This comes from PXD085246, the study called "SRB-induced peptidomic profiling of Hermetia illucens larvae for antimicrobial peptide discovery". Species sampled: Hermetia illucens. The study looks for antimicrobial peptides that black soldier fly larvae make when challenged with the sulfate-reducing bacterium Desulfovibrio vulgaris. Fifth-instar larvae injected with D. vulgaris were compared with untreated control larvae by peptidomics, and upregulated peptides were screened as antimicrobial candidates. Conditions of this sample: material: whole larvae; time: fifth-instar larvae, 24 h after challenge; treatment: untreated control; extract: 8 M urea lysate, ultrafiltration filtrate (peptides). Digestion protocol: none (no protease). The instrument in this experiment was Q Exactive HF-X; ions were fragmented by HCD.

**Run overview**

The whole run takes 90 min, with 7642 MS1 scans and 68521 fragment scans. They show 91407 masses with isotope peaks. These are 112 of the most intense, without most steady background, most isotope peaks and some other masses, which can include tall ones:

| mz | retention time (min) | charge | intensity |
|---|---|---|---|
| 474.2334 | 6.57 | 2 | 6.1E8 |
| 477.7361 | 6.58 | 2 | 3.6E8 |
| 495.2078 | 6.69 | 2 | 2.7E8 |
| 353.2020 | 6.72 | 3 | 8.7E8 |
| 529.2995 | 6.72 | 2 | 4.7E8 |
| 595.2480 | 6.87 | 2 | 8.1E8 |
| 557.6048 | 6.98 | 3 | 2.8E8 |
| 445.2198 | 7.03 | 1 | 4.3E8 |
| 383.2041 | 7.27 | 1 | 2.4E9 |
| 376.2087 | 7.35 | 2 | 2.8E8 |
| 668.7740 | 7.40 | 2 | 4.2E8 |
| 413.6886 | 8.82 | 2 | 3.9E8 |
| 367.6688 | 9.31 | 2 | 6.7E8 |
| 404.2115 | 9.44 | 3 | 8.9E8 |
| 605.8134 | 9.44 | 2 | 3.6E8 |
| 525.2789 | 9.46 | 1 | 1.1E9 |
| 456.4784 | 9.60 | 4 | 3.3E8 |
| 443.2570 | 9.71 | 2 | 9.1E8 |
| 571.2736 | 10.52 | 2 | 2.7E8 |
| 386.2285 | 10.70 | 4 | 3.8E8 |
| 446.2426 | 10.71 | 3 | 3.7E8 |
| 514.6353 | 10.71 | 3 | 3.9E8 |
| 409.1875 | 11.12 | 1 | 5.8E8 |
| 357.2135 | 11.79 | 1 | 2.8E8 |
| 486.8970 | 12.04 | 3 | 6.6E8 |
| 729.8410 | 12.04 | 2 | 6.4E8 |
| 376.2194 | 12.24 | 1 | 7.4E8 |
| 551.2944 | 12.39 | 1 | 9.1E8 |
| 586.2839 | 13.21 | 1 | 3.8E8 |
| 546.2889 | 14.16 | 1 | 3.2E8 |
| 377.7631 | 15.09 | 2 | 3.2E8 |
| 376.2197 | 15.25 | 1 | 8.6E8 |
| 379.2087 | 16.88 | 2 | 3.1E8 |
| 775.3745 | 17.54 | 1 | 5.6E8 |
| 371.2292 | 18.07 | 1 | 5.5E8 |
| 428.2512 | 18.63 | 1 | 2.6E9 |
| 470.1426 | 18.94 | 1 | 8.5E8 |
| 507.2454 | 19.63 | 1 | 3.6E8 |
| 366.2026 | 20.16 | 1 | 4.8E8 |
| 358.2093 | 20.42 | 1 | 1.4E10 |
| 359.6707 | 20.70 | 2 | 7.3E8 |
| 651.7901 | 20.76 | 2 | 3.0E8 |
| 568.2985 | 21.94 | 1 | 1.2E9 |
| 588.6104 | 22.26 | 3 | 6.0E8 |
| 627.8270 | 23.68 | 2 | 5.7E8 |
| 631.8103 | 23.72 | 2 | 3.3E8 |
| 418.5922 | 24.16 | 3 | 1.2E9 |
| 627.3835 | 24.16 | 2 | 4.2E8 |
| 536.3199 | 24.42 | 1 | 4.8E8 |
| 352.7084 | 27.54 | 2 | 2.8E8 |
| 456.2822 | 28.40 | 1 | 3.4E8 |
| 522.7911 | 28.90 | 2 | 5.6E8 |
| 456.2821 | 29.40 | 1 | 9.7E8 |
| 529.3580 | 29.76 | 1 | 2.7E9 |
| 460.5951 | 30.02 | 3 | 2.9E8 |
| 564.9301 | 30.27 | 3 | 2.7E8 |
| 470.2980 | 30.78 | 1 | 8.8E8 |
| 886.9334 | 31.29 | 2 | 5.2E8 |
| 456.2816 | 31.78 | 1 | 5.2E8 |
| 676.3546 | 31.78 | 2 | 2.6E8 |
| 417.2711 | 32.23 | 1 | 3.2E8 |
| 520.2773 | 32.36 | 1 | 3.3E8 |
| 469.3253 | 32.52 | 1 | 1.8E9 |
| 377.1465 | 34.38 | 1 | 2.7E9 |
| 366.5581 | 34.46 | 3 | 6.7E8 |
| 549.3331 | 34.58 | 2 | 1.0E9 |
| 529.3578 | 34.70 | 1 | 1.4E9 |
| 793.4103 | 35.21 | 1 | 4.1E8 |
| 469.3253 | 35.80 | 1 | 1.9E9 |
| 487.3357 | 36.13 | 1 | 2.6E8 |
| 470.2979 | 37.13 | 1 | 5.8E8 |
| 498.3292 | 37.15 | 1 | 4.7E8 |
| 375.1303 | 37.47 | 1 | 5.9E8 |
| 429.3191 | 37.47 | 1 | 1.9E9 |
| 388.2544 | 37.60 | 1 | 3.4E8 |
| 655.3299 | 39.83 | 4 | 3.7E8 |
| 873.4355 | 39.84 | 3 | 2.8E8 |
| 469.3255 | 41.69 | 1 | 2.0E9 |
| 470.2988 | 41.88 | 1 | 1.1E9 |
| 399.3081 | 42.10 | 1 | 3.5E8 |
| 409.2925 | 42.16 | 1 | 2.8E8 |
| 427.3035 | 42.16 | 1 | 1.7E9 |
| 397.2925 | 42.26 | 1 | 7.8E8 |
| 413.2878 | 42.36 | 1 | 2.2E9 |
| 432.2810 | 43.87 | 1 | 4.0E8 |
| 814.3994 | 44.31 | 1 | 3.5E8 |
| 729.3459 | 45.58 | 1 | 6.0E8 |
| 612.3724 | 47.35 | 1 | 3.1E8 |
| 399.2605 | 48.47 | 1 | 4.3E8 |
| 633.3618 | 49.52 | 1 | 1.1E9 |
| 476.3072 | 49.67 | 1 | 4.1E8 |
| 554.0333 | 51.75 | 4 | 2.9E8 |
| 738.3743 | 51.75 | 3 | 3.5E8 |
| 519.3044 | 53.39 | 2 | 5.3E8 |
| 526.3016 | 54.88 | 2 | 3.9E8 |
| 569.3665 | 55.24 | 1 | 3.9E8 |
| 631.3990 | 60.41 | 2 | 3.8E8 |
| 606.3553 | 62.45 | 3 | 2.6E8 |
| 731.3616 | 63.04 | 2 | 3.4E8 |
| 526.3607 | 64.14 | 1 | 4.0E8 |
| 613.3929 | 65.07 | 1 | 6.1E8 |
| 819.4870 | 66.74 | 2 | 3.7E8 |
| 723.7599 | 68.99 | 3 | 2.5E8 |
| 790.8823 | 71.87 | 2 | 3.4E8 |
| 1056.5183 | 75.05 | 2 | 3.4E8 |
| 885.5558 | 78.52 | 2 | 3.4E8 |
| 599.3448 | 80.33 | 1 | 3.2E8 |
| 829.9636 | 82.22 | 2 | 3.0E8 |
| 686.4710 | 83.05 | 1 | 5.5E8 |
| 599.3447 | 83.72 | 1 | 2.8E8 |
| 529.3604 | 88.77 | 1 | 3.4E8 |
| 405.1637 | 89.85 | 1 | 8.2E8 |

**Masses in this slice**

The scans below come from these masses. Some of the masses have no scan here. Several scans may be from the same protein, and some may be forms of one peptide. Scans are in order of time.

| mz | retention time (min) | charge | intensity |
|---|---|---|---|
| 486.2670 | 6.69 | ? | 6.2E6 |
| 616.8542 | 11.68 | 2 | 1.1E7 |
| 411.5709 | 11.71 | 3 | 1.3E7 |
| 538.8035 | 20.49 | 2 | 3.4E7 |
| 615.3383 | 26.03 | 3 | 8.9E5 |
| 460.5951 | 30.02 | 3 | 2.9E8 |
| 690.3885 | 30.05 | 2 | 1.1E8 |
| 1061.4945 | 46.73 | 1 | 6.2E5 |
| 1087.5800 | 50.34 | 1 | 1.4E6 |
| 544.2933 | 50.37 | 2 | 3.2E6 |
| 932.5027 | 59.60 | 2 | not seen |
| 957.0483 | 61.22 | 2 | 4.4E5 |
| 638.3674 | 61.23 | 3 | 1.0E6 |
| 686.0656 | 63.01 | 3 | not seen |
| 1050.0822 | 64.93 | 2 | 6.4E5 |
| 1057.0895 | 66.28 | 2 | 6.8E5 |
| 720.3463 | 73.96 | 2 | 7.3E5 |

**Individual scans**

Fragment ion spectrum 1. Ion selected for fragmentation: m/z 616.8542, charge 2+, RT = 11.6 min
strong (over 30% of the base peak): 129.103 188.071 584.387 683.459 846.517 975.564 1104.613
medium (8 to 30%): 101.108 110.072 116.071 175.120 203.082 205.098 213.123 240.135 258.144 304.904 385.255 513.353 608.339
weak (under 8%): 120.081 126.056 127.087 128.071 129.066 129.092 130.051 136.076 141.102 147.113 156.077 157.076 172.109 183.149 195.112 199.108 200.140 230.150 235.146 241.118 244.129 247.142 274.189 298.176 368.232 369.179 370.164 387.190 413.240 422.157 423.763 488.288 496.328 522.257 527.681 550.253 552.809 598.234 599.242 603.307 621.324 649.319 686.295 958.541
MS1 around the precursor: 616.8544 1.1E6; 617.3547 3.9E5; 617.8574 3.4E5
Explained peaks: 175.120 = y1 +R; 385.255 = y3 +PL; 513.353 = y4 +K; 584.387 = y5 +A; 683.459 = y6 +V; 846.517 = y7 +Y; 423.763 = y7++; 975.564 = y8 +E; 488.288 = y8++; 1104.613 = y9 +E; 552.809 = y9++; 258.144 = b2 +KE; 387.190 = b3 +E; 550.253 = b4 +Y; 649.319 = b5 +V; 368.232 = y3-NH3; 496.328 = y4-NH3; 958.541 = y8-NH3; 240.135 = b2-H2O; 241.118 = b2-NH3; 369.179 = b3-H2O; 370.164 = b3-NH3; 101.108 = a1; 230.150 = a2; 522.257 = a4; 621.324 = a5; 608.339 = p-NH3++; 200.140 = AK internal; 422.157 = EEY internal; 136.076 = imm. Y
Likeliest peptide: KEEYVAKPLR (99%)

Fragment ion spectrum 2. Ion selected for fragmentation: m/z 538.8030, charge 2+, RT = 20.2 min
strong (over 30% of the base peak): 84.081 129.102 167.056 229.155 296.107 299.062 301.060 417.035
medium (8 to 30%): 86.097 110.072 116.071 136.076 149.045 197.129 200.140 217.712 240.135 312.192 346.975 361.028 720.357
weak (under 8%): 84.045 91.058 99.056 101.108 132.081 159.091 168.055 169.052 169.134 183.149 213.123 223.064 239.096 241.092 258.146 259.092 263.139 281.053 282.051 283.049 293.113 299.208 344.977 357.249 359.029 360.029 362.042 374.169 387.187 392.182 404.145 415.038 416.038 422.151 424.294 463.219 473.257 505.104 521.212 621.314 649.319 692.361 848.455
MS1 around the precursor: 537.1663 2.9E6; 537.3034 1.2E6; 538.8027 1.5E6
Compared with scan 1, this peptide measures about 156.10 Da lighter. Recurring here: scan 1's b2, b3 and b5. Moved by the same mass: that scan's y3 to 229.155 (y2 here), y4 to 357.249 (y3 here).
Explained peaks: 229.155 = y2 +PL; 357.249 = y3 +K; 258.146 = b2 +KE; 387.187 = b3 +E; 649.319 = b5 +YV; 720.357 = b6 +A; 848.455 = b7 +K; 473.257 = b8++ +P; 240.135 = b2-H2O; 101.108 = a1; 692.361 = a6; 299.208 = VAK internal; 374.169 = EYV-H2O internal; 392.182 = EYV internal; 463.219 = EYVA internal; 84.045 = imm. E-H2O; 84.081 = imm. K-NH3; 86.097 = imm. L/I; 136.076 = imm. Y
Likeliest peptide: KEEYVAKPL (99%)

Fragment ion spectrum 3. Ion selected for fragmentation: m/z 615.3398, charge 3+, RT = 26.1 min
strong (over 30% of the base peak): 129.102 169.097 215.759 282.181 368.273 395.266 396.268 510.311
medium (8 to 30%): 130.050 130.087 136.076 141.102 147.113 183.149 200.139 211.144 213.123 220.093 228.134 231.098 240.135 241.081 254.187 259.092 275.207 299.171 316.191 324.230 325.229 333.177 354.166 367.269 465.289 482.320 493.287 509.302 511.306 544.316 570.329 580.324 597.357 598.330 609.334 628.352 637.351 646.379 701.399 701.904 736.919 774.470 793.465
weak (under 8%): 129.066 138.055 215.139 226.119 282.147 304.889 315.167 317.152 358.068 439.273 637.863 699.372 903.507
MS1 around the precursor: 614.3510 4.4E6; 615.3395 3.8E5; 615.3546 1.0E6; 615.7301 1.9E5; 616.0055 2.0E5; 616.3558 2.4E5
Explained peaks: 147.113 = y1 +K; 275.207 = y2 +K; 646.379 = y5 +EIE; 774.470 = y6 +K; 903.507 = y7 +E; 637.351 = y10++ +EQL; 701.399 = y11++ +K; 736.919 = y12++ +A; 793.465 = y13++ +I; 259.092 = b2 +EE; 129.102 = y1-H2O; 130.087 = y1-NH3; 628.352 = y10-H2O++; 241.081 = b2-H2O; 354.166 = b3-H2O; 231.098 = a2; 609.334 = p-H2O+++; 701.904 = y11++ iso1
Likeliest peptide: EEIAKEQLEKEIEKK (99%)

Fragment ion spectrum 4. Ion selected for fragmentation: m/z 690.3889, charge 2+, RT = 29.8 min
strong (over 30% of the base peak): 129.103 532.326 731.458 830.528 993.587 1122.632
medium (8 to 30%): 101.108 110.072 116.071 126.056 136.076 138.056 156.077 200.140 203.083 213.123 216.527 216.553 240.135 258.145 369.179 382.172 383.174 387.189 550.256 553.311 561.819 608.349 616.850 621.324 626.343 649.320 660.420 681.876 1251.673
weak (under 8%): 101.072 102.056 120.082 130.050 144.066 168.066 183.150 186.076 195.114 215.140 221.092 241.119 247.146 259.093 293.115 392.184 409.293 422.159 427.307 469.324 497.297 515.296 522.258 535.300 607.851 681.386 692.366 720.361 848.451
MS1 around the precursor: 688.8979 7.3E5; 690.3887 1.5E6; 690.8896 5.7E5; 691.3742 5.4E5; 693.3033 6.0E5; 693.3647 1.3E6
Against scan 1, the neutral mass is about 147.07 Da heavier. Shared peaks include that scan's b2, b3, b4 and b5. Shifted by that mass: scan 1's y3 to 532.326 (y4 here), y4 to 660.420 (y5 here), y5 to 731.458 (y6 here), y6 to 830.528 (y7 here), y7 to 993.587 (y8 here).
Explained peaks: 532.326 = y4; 660.420 = y5 +K; 731.458 = y6 +A; 830.528 = y7 +V; 993.587 = y8 +Y; 497.297 = y8++; 1122.632 = y9 +E; 561.819 = y9++; 1251.673 = y10 +E; 626.343 = y10++; 258.145 = b2 +KE; 387.189 = b3 +E; 550.256 = b4 +Y; 649.320 = b5 +V; 720.361 = b6 +A; 848.451 = b7 +K; 607.851 = b10++ +PLR; 515.296 = y4-NH3; 553.311 = y9-NH3++; 240.135 = b2-H2O; 241.119 = b2-NH3; 369.179 = b3-H2O; 101.108 = a1; 522.258 = a4; 621.324 = a5; 692.366 = a6; 681.386 = p-H2O++; 681.876 = p-NH3++; 200.140 = AK internal; 259.093 = EE internal; 293.115 = EY internal; 392.184 = EYV internal; 422.159 = EEY internal; 102.056 = imm. E; 120.082 = imm. F; 136.076 = imm. Y
Likeliest peptide: KEEYVAKPLRF (99%)

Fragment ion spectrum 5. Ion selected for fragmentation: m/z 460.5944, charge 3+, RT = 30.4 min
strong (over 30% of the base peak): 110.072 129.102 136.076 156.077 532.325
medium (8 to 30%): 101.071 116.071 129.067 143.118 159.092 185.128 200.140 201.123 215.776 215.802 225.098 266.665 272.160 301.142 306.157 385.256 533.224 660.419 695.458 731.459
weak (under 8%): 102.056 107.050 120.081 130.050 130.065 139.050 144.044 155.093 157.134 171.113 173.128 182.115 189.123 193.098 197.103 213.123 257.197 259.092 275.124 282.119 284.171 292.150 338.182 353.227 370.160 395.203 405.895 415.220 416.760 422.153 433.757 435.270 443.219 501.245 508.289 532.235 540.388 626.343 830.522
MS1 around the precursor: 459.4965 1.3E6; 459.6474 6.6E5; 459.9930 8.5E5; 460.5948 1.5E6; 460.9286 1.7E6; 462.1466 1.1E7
Same neutral mass as scan 4, in a different charge state. Recurring here: that scan's y4, y5, y6, y7 and y10++.
Explained peaks: 435.270 = y3 +LRF; 532.325 = y4 +P; 266.665 = y4++; 660.419 = y5 +K; 731.459 = y6 +A; 830.522 = y7 +V; 626.343 = y10++ +EEY; 370.160 = b3-NH3; 532.235 = b4-H2O; 533.224 = b4-NH3; 422.153 = EEY internal; 102.056 = imm. E; 120.081 = imm. F; 136.076 = imm. Y
Likeliest peptide: KEEYVAKPLRF (99%)

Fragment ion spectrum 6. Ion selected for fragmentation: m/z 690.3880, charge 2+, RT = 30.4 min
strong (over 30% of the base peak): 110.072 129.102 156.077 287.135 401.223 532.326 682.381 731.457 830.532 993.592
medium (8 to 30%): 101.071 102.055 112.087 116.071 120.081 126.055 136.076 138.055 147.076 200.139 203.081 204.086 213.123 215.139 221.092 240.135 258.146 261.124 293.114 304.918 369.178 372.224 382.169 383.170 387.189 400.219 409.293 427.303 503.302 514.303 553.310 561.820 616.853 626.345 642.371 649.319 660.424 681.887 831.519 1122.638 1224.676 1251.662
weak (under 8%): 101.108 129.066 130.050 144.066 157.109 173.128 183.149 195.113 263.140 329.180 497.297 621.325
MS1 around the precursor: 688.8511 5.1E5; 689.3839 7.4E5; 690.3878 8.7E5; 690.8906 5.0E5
The same neutral mass as scan 5, at another charge and at about the same time. The peaks in common include that scan's y4, y5, y6, y7 and y10++.
Explained peaks: 532.326 = y4; 660.424 = y5 +K; 731.457 = y6 +A; 830.532 = y7 +V; 993.592 = y8 +Y; 497.297 = y8++; 1122.638 = y9 +E; 561.820 = y9++; 1251.662 = y10 +E; 626.345 = y10++; 258.146 = b2 +KE; 387.189 = b3 +E; 649.319 = b5 +YV; 553.310 = y9-NH3++; 240.135 = b2-H2O; 369.178 = b3-H2O; 101.108 = a1; 621.325 = a5; 681.887 = p-NH3++; 102.055 = imm. E; 112.087 = imm. R-NH3; 120.081 = imm. F; 136.076 = imm. Y
Likeliest peptide: KEEYVAKPLRF (99%)

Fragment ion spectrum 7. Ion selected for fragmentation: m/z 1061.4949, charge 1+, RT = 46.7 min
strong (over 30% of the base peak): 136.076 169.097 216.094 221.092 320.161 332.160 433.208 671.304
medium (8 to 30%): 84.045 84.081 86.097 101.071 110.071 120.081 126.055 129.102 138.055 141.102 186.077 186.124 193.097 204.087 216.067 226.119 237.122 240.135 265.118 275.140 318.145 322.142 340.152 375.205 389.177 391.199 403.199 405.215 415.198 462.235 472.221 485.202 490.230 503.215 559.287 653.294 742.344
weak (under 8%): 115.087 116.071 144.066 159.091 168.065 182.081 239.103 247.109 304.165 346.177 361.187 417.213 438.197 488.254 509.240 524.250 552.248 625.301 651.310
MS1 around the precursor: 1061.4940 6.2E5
Explained peaks: 182.081 = y1 +Y; 239.103 = y2 +G; 340.152 = y3 +T; 503.215 = y4 +Y; 671.304 = y6 +PA; 742.344 = y7 +A; 221.092 = b2 +GY; 320.161 = b3 +V; 391.199 = b4 +A; 488.254 = b5 +P; 559.287 = b6 +A; 322.142 = y3-H2O; 485.202 = y4-H2O; 653.294 = y6-H2O; 193.097 = a2; 240.135 = APA internal; 332.160 = PAY internal; 403.199 = APAY internal; 433.208 = PAYT internal; 490.230 = PAYTG internal; 136.076 = imm. Y
Likeliest peptide: GYVAPAYTGY (99%)

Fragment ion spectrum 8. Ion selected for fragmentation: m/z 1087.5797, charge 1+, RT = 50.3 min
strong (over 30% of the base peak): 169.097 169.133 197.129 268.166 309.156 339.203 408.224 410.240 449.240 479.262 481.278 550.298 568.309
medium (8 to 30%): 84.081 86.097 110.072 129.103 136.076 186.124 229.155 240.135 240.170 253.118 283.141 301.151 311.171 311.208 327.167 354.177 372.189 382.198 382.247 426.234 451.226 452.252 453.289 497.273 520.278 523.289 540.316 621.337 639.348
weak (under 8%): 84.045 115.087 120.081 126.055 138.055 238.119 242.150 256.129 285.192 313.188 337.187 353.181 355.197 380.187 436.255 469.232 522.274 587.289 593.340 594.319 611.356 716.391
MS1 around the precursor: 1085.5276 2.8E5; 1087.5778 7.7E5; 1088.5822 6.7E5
Explained peaks: 253.118 = y2 +AY; 449.240 = y4 +PV; 520.278 = y5 +A; 256.129 = b3 +SAP; 327.167 = b4 +A; 426.234 = b5 +V; 497.273 = b6 +A; 568.309 = b7 +A; 639.348 = b8 +A; 479.262 = b6-H2O; 550.298 = b7-H2O; 621.337 = b8-H2O; 540.316 = a7; 611.356 = a8; 240.135 = APA internal; 242.150 = AVA internal; 268.166 = PAV internal; 311.171 = AAAP internal; 313.188 = AVAA internal; 339.203 = APAV internal; 410.240 = PAVAA internal; 481.278 = PAVAAA internal; 136.076 = imm. Y
Likeliest peptide: SAPAVAAAPVAY (99%)

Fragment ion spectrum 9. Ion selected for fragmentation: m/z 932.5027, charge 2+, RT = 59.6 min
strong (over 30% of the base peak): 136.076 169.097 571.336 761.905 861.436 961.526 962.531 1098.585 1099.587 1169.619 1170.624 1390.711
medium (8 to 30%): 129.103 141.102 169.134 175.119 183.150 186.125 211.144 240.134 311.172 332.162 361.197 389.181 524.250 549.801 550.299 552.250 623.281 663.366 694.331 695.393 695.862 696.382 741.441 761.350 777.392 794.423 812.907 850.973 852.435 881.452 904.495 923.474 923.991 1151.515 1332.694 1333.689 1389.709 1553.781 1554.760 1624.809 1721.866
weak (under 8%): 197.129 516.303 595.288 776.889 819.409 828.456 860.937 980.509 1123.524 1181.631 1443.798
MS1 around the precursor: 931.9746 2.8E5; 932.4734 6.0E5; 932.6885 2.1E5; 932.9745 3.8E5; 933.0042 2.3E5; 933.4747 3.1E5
Explained peaks: 695.393 = y5; 881.452 = y7 +AD; 980.509 = y8 +V; 761.905 = y13++; 819.409 = y14++ +D; 1169.619 = b11; 663.366 = b12++ +R; 923.991 = p-NH3++; 136.076 = imm. Y; 1170.624 = b11 iso1
Likeliest peptide: ILDEGRTVVADRPFLY (90%)

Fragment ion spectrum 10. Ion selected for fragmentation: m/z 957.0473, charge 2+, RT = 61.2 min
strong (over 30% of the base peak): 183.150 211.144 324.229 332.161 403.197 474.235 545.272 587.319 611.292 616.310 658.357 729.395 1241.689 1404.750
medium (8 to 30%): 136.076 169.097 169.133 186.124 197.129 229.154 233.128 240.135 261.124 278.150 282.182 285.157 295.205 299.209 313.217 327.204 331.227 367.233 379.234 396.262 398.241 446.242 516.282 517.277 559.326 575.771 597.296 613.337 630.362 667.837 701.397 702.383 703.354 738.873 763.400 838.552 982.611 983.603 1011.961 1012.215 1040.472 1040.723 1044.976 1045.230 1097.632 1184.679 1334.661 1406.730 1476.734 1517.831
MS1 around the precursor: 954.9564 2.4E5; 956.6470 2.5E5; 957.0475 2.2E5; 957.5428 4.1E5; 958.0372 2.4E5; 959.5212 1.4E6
Explained peaks: 838.552 = y8; 982.611 = y10 +GS; 1097.632 = y11 +D; 1241.689 = y13 +GS; 1404.750 = y14 +Y; 1517.831 = y15 +I; 186.124 = b2 +GK; 396.262 = b4 +PI; 169.097 = b2-NH3; 379.234 = b4-NH3; 136.076 = imm. Y
Likeliest peptide: GKPIIYGSDGSPAVRAVLL (90%)

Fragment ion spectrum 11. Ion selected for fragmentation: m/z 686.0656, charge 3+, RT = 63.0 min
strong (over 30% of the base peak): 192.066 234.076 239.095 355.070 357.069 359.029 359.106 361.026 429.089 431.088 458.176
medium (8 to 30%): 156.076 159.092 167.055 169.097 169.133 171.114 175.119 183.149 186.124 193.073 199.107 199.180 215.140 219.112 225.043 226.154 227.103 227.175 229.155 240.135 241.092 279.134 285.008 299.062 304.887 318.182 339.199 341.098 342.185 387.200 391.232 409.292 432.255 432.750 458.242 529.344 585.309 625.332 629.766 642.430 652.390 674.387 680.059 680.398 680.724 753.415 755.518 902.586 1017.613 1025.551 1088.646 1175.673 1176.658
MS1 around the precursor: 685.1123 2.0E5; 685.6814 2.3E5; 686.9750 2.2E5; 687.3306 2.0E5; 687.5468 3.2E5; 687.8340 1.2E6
Explained peaks: 175.119 = y1 +R; 529.344 = y4 +QLL; 642.430 = y5 +L; 755.518 = y6 +L; 902.586 = y7 +F; 1017.613 = y8 +D; 1088.646 = y9 +A; 1175.673 = y10 +S; 652.390 = y11++ +K; 342.185 = b3 +QGR; 625.332 = b5 +WP; 753.415 = b6 +K; 432.255 = b7-H2O++; 432.750 = b7-NH3++; 680.059 = p-H2O+++; 680.398 = p-NH3+++; 159.092 = imm. W
Likeliest peptide: QGRWPKKSADFLLQLLR (99%)

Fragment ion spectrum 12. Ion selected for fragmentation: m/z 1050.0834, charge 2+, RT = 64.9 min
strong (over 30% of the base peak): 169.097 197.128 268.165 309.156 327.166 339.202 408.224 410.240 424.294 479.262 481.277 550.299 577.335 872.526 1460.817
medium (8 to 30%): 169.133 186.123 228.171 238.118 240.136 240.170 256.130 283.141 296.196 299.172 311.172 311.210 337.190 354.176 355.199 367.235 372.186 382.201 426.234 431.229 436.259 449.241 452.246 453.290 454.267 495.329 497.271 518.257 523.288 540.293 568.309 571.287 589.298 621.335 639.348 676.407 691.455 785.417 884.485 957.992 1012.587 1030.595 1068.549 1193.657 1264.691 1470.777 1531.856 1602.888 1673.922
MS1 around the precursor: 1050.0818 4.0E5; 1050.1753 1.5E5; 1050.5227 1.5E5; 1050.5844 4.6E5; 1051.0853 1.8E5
Against scan 8, the neutral mass is about 1011.58 Da heavier. The peaks in common include that scan's b3, b4, b5, b6, b7, b8 and y4. Shifted by that mass: scan 8's y2 to 1264.691 (y12 here), y5 to 1531.856 (y15 here).
Explained peaks: 449.241 = y4; 577.335 = y5 +K; 676.407 = y6 +V; 872.526 = y8 +PV; 1030.595 = y10 +SA; 1193.657 = y11 +Y; 1264.691 = y12 +A; 1460.817 = y14 +PV; 1531.856 = y15 +A; 1602.888 = y16 +A; 1673.922 = y17 +A; 256.130 = b3 +SAP; 327.166 = b4 +A; 426.234 = b5 +V; 497.271 = b6 +A; 568.309 = b7 +A; 639.348 = b8 +A; 431.229 = y4-H2O; 1012.587 = y10-H2O; 238.118 = b3-H2O; 309.156 = b4-H2O; 408.224 = b5-H2O; 479.262 = b6-H2O; 550.299 = b7-H2O; 621.335 = b8-H2O; 299.172 = a4; 169.097 = AP internal; 169.133 = PV-CO internal; 197.128 = PV internal; 228.171 = VK internal; 240.136 = APA internal; 268.165 = PAV internal; 296.196 = PVV internal; 311.172 = AAAP internal; 339.202 = APAV internal; 355.199 = SAPV internal; 367.235 = APVV internal; 410.240 = PAVAA internal; 424.294 = PVVK internal; 481.277 = PAVAAA internal; 589.298 = PVAYSA internal
Likeliest peptide: SAPAVAAAPVAYSAPVVKPVAY (99%)

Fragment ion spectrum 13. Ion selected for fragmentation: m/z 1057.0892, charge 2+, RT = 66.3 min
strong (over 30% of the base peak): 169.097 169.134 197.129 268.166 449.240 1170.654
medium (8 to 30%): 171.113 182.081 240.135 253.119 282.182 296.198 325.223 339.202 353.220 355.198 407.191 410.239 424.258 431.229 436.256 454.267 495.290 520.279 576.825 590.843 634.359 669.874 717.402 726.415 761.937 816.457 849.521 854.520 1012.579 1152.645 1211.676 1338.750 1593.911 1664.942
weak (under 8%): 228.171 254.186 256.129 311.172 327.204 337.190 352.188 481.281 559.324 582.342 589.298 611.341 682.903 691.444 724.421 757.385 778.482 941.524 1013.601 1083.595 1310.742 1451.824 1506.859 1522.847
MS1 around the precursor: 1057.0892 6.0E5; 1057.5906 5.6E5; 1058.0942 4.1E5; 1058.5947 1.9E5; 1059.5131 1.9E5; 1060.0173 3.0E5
Explained peaks: 182.081 = y1 +Y; 253.119 = y2 +A; 352.188 = y3 +V; 449.240 = y4 +P; 520.279 = y5 +A; 256.129 = b3 +SAP; 355.198 = b4 +V; 454.267 = b5 +V; 778.482 = b8 +KPV; 849.521 = b9 +A; 1012.579 = b10 +Y; 1170.654 = b12 +SA; 634.359 = b13++ +P; 1338.750 = b14 +A; 669.874 = b14++; 1451.824 = b15 +I; 726.415 = b15++; 761.937 = b16++ +A; 1593.911 = b17 +A; 1664.942 = b18 +A; 431.229 = y4-H2O; 1083.595 = y12-H2O; 337.190 = b4-H2O; 436.256 = b5-H2O; 1152.645 = b12-H2O; 576.825 = b12-H2O++; 327.204 = a4; 1310.742 = a14; 169.097 = AP internal; 169.134 = PV-CO internal; 171.113 = VA internal; 197.129 = PV internal; 228.171 = VK internal; 240.135 = APA internal; 268.166 = APV internal; 282.182 = PAI internal; 296.198 = PVV internal; 311.172 = AAAP internal; 325.223 = VKP internal; 339.202 = AAPV internal; 353.220 = APAI internal; 424.258 = PAIAA internal; 495.290 = PAIAAA internal; 589.298 = PVAYSA internal
Likeliest peptide: SAPVVKPVAYSAPAIAAAPVAY (99%)

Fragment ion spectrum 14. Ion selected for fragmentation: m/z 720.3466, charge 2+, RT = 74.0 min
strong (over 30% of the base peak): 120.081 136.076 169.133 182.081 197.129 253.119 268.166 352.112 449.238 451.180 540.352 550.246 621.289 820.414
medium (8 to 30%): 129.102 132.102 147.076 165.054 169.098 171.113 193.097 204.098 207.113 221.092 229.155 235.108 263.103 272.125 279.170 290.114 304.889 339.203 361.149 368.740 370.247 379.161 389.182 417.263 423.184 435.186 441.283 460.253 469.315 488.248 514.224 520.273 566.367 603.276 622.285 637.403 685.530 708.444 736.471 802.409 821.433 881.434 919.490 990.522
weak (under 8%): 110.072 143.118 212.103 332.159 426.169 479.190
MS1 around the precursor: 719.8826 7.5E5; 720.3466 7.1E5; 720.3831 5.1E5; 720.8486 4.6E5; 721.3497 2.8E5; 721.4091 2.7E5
Explained peaks: none
Likeliest peptide: unknown

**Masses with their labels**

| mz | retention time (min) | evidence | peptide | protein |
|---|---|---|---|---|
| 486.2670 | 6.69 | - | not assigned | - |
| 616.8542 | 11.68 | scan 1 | KEEYVAKPLR | Pupal cuticle protein Edg-78E (A0A7R8V1D0) |
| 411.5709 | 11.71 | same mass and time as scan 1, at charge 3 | KEEYVAKPLR | Pupal cuticle protein Edg-78E (A0A7R8V1D0) |
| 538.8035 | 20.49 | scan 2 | KEEYVAKPL | Pupal cuticle protein Edg-78E (A0A7R8V1D0) |
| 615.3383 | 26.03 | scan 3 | EEIAKEQLEKEIEKK | Serpin domain-containing protein (A0A7R8V610) |
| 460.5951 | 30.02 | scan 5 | KEEYVAKPLRF | Pupal cuticle protein Edg-78E (A0A7R8V1D0) |
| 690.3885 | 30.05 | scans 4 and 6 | KEEYVAKPLRF | Pupal cuticle protein Edg-78E (A0A7R8V1D0) |
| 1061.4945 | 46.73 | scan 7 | GYVAPAYTGY | Cuticle protein 16.5 (A0A7R8UHK6) |
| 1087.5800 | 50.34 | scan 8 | SAPAVAAAPVAY | Cuticle protein 16.5 (A0A7R8UHK6) |
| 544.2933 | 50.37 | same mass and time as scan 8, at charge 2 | SAPAVAAAPVAY | Cuticle protein 16.5 (A0A7R8UHK6) |
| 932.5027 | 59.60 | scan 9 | ILDEGRTVVADRPFLY | Serpin domain-containing protein (A0A7R8V610) |
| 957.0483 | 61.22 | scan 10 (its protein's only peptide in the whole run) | GKPIIYGSDGSPAVRAVLL | Uncharacterized protein (A0A7R8YUU5) (rests on one peptide) |
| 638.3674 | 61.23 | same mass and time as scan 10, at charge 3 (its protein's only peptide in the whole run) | GKPIIYGSDGSPAVRAVLL | Uncharacterized protein (A0A7R8YUU5) (rests on one peptide) |
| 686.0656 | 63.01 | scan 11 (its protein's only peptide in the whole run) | QGRWPKKSADFLLQLLR | Large ribosomal subunit protein uL22 (A0A7R8YVW1) (rests on one peptide) |
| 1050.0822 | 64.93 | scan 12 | SAPAVAAAPVAYSAPVVKPVAY | Cuticle protein 16.5 (A0A7R8UHK6) |
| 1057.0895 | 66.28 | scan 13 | SAPVVKPVAYSAPAIAAAPVAY | Cuticle protein 16.5 (A0A7R8UHK6) |
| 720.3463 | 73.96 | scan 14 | not assigned | - |

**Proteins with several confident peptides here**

- Scans 1, 2, 4, 5 and 6: 3 peptides of Pupal cuticle protein Edg-78E (HERILL_LOCUS13156, A0A7R8V1D0). These scans cover residues 121-131 of its 131 residues.
- Scans 3 and 9: 2 peptides of Serpin domain-containing protein (HERILL_LOCUS15797, A0A7R8V610). These scans cover residues 224-238 and 528-543 of its 570 residues.
- Scans 7, 8, 12 and 13: 4 peptides of Cuticle protein 16.5 (HERILL_LOCUS4057, A0A7R8UHK6). These scans cover residues 17-26 and 43-76 of its 134 residues.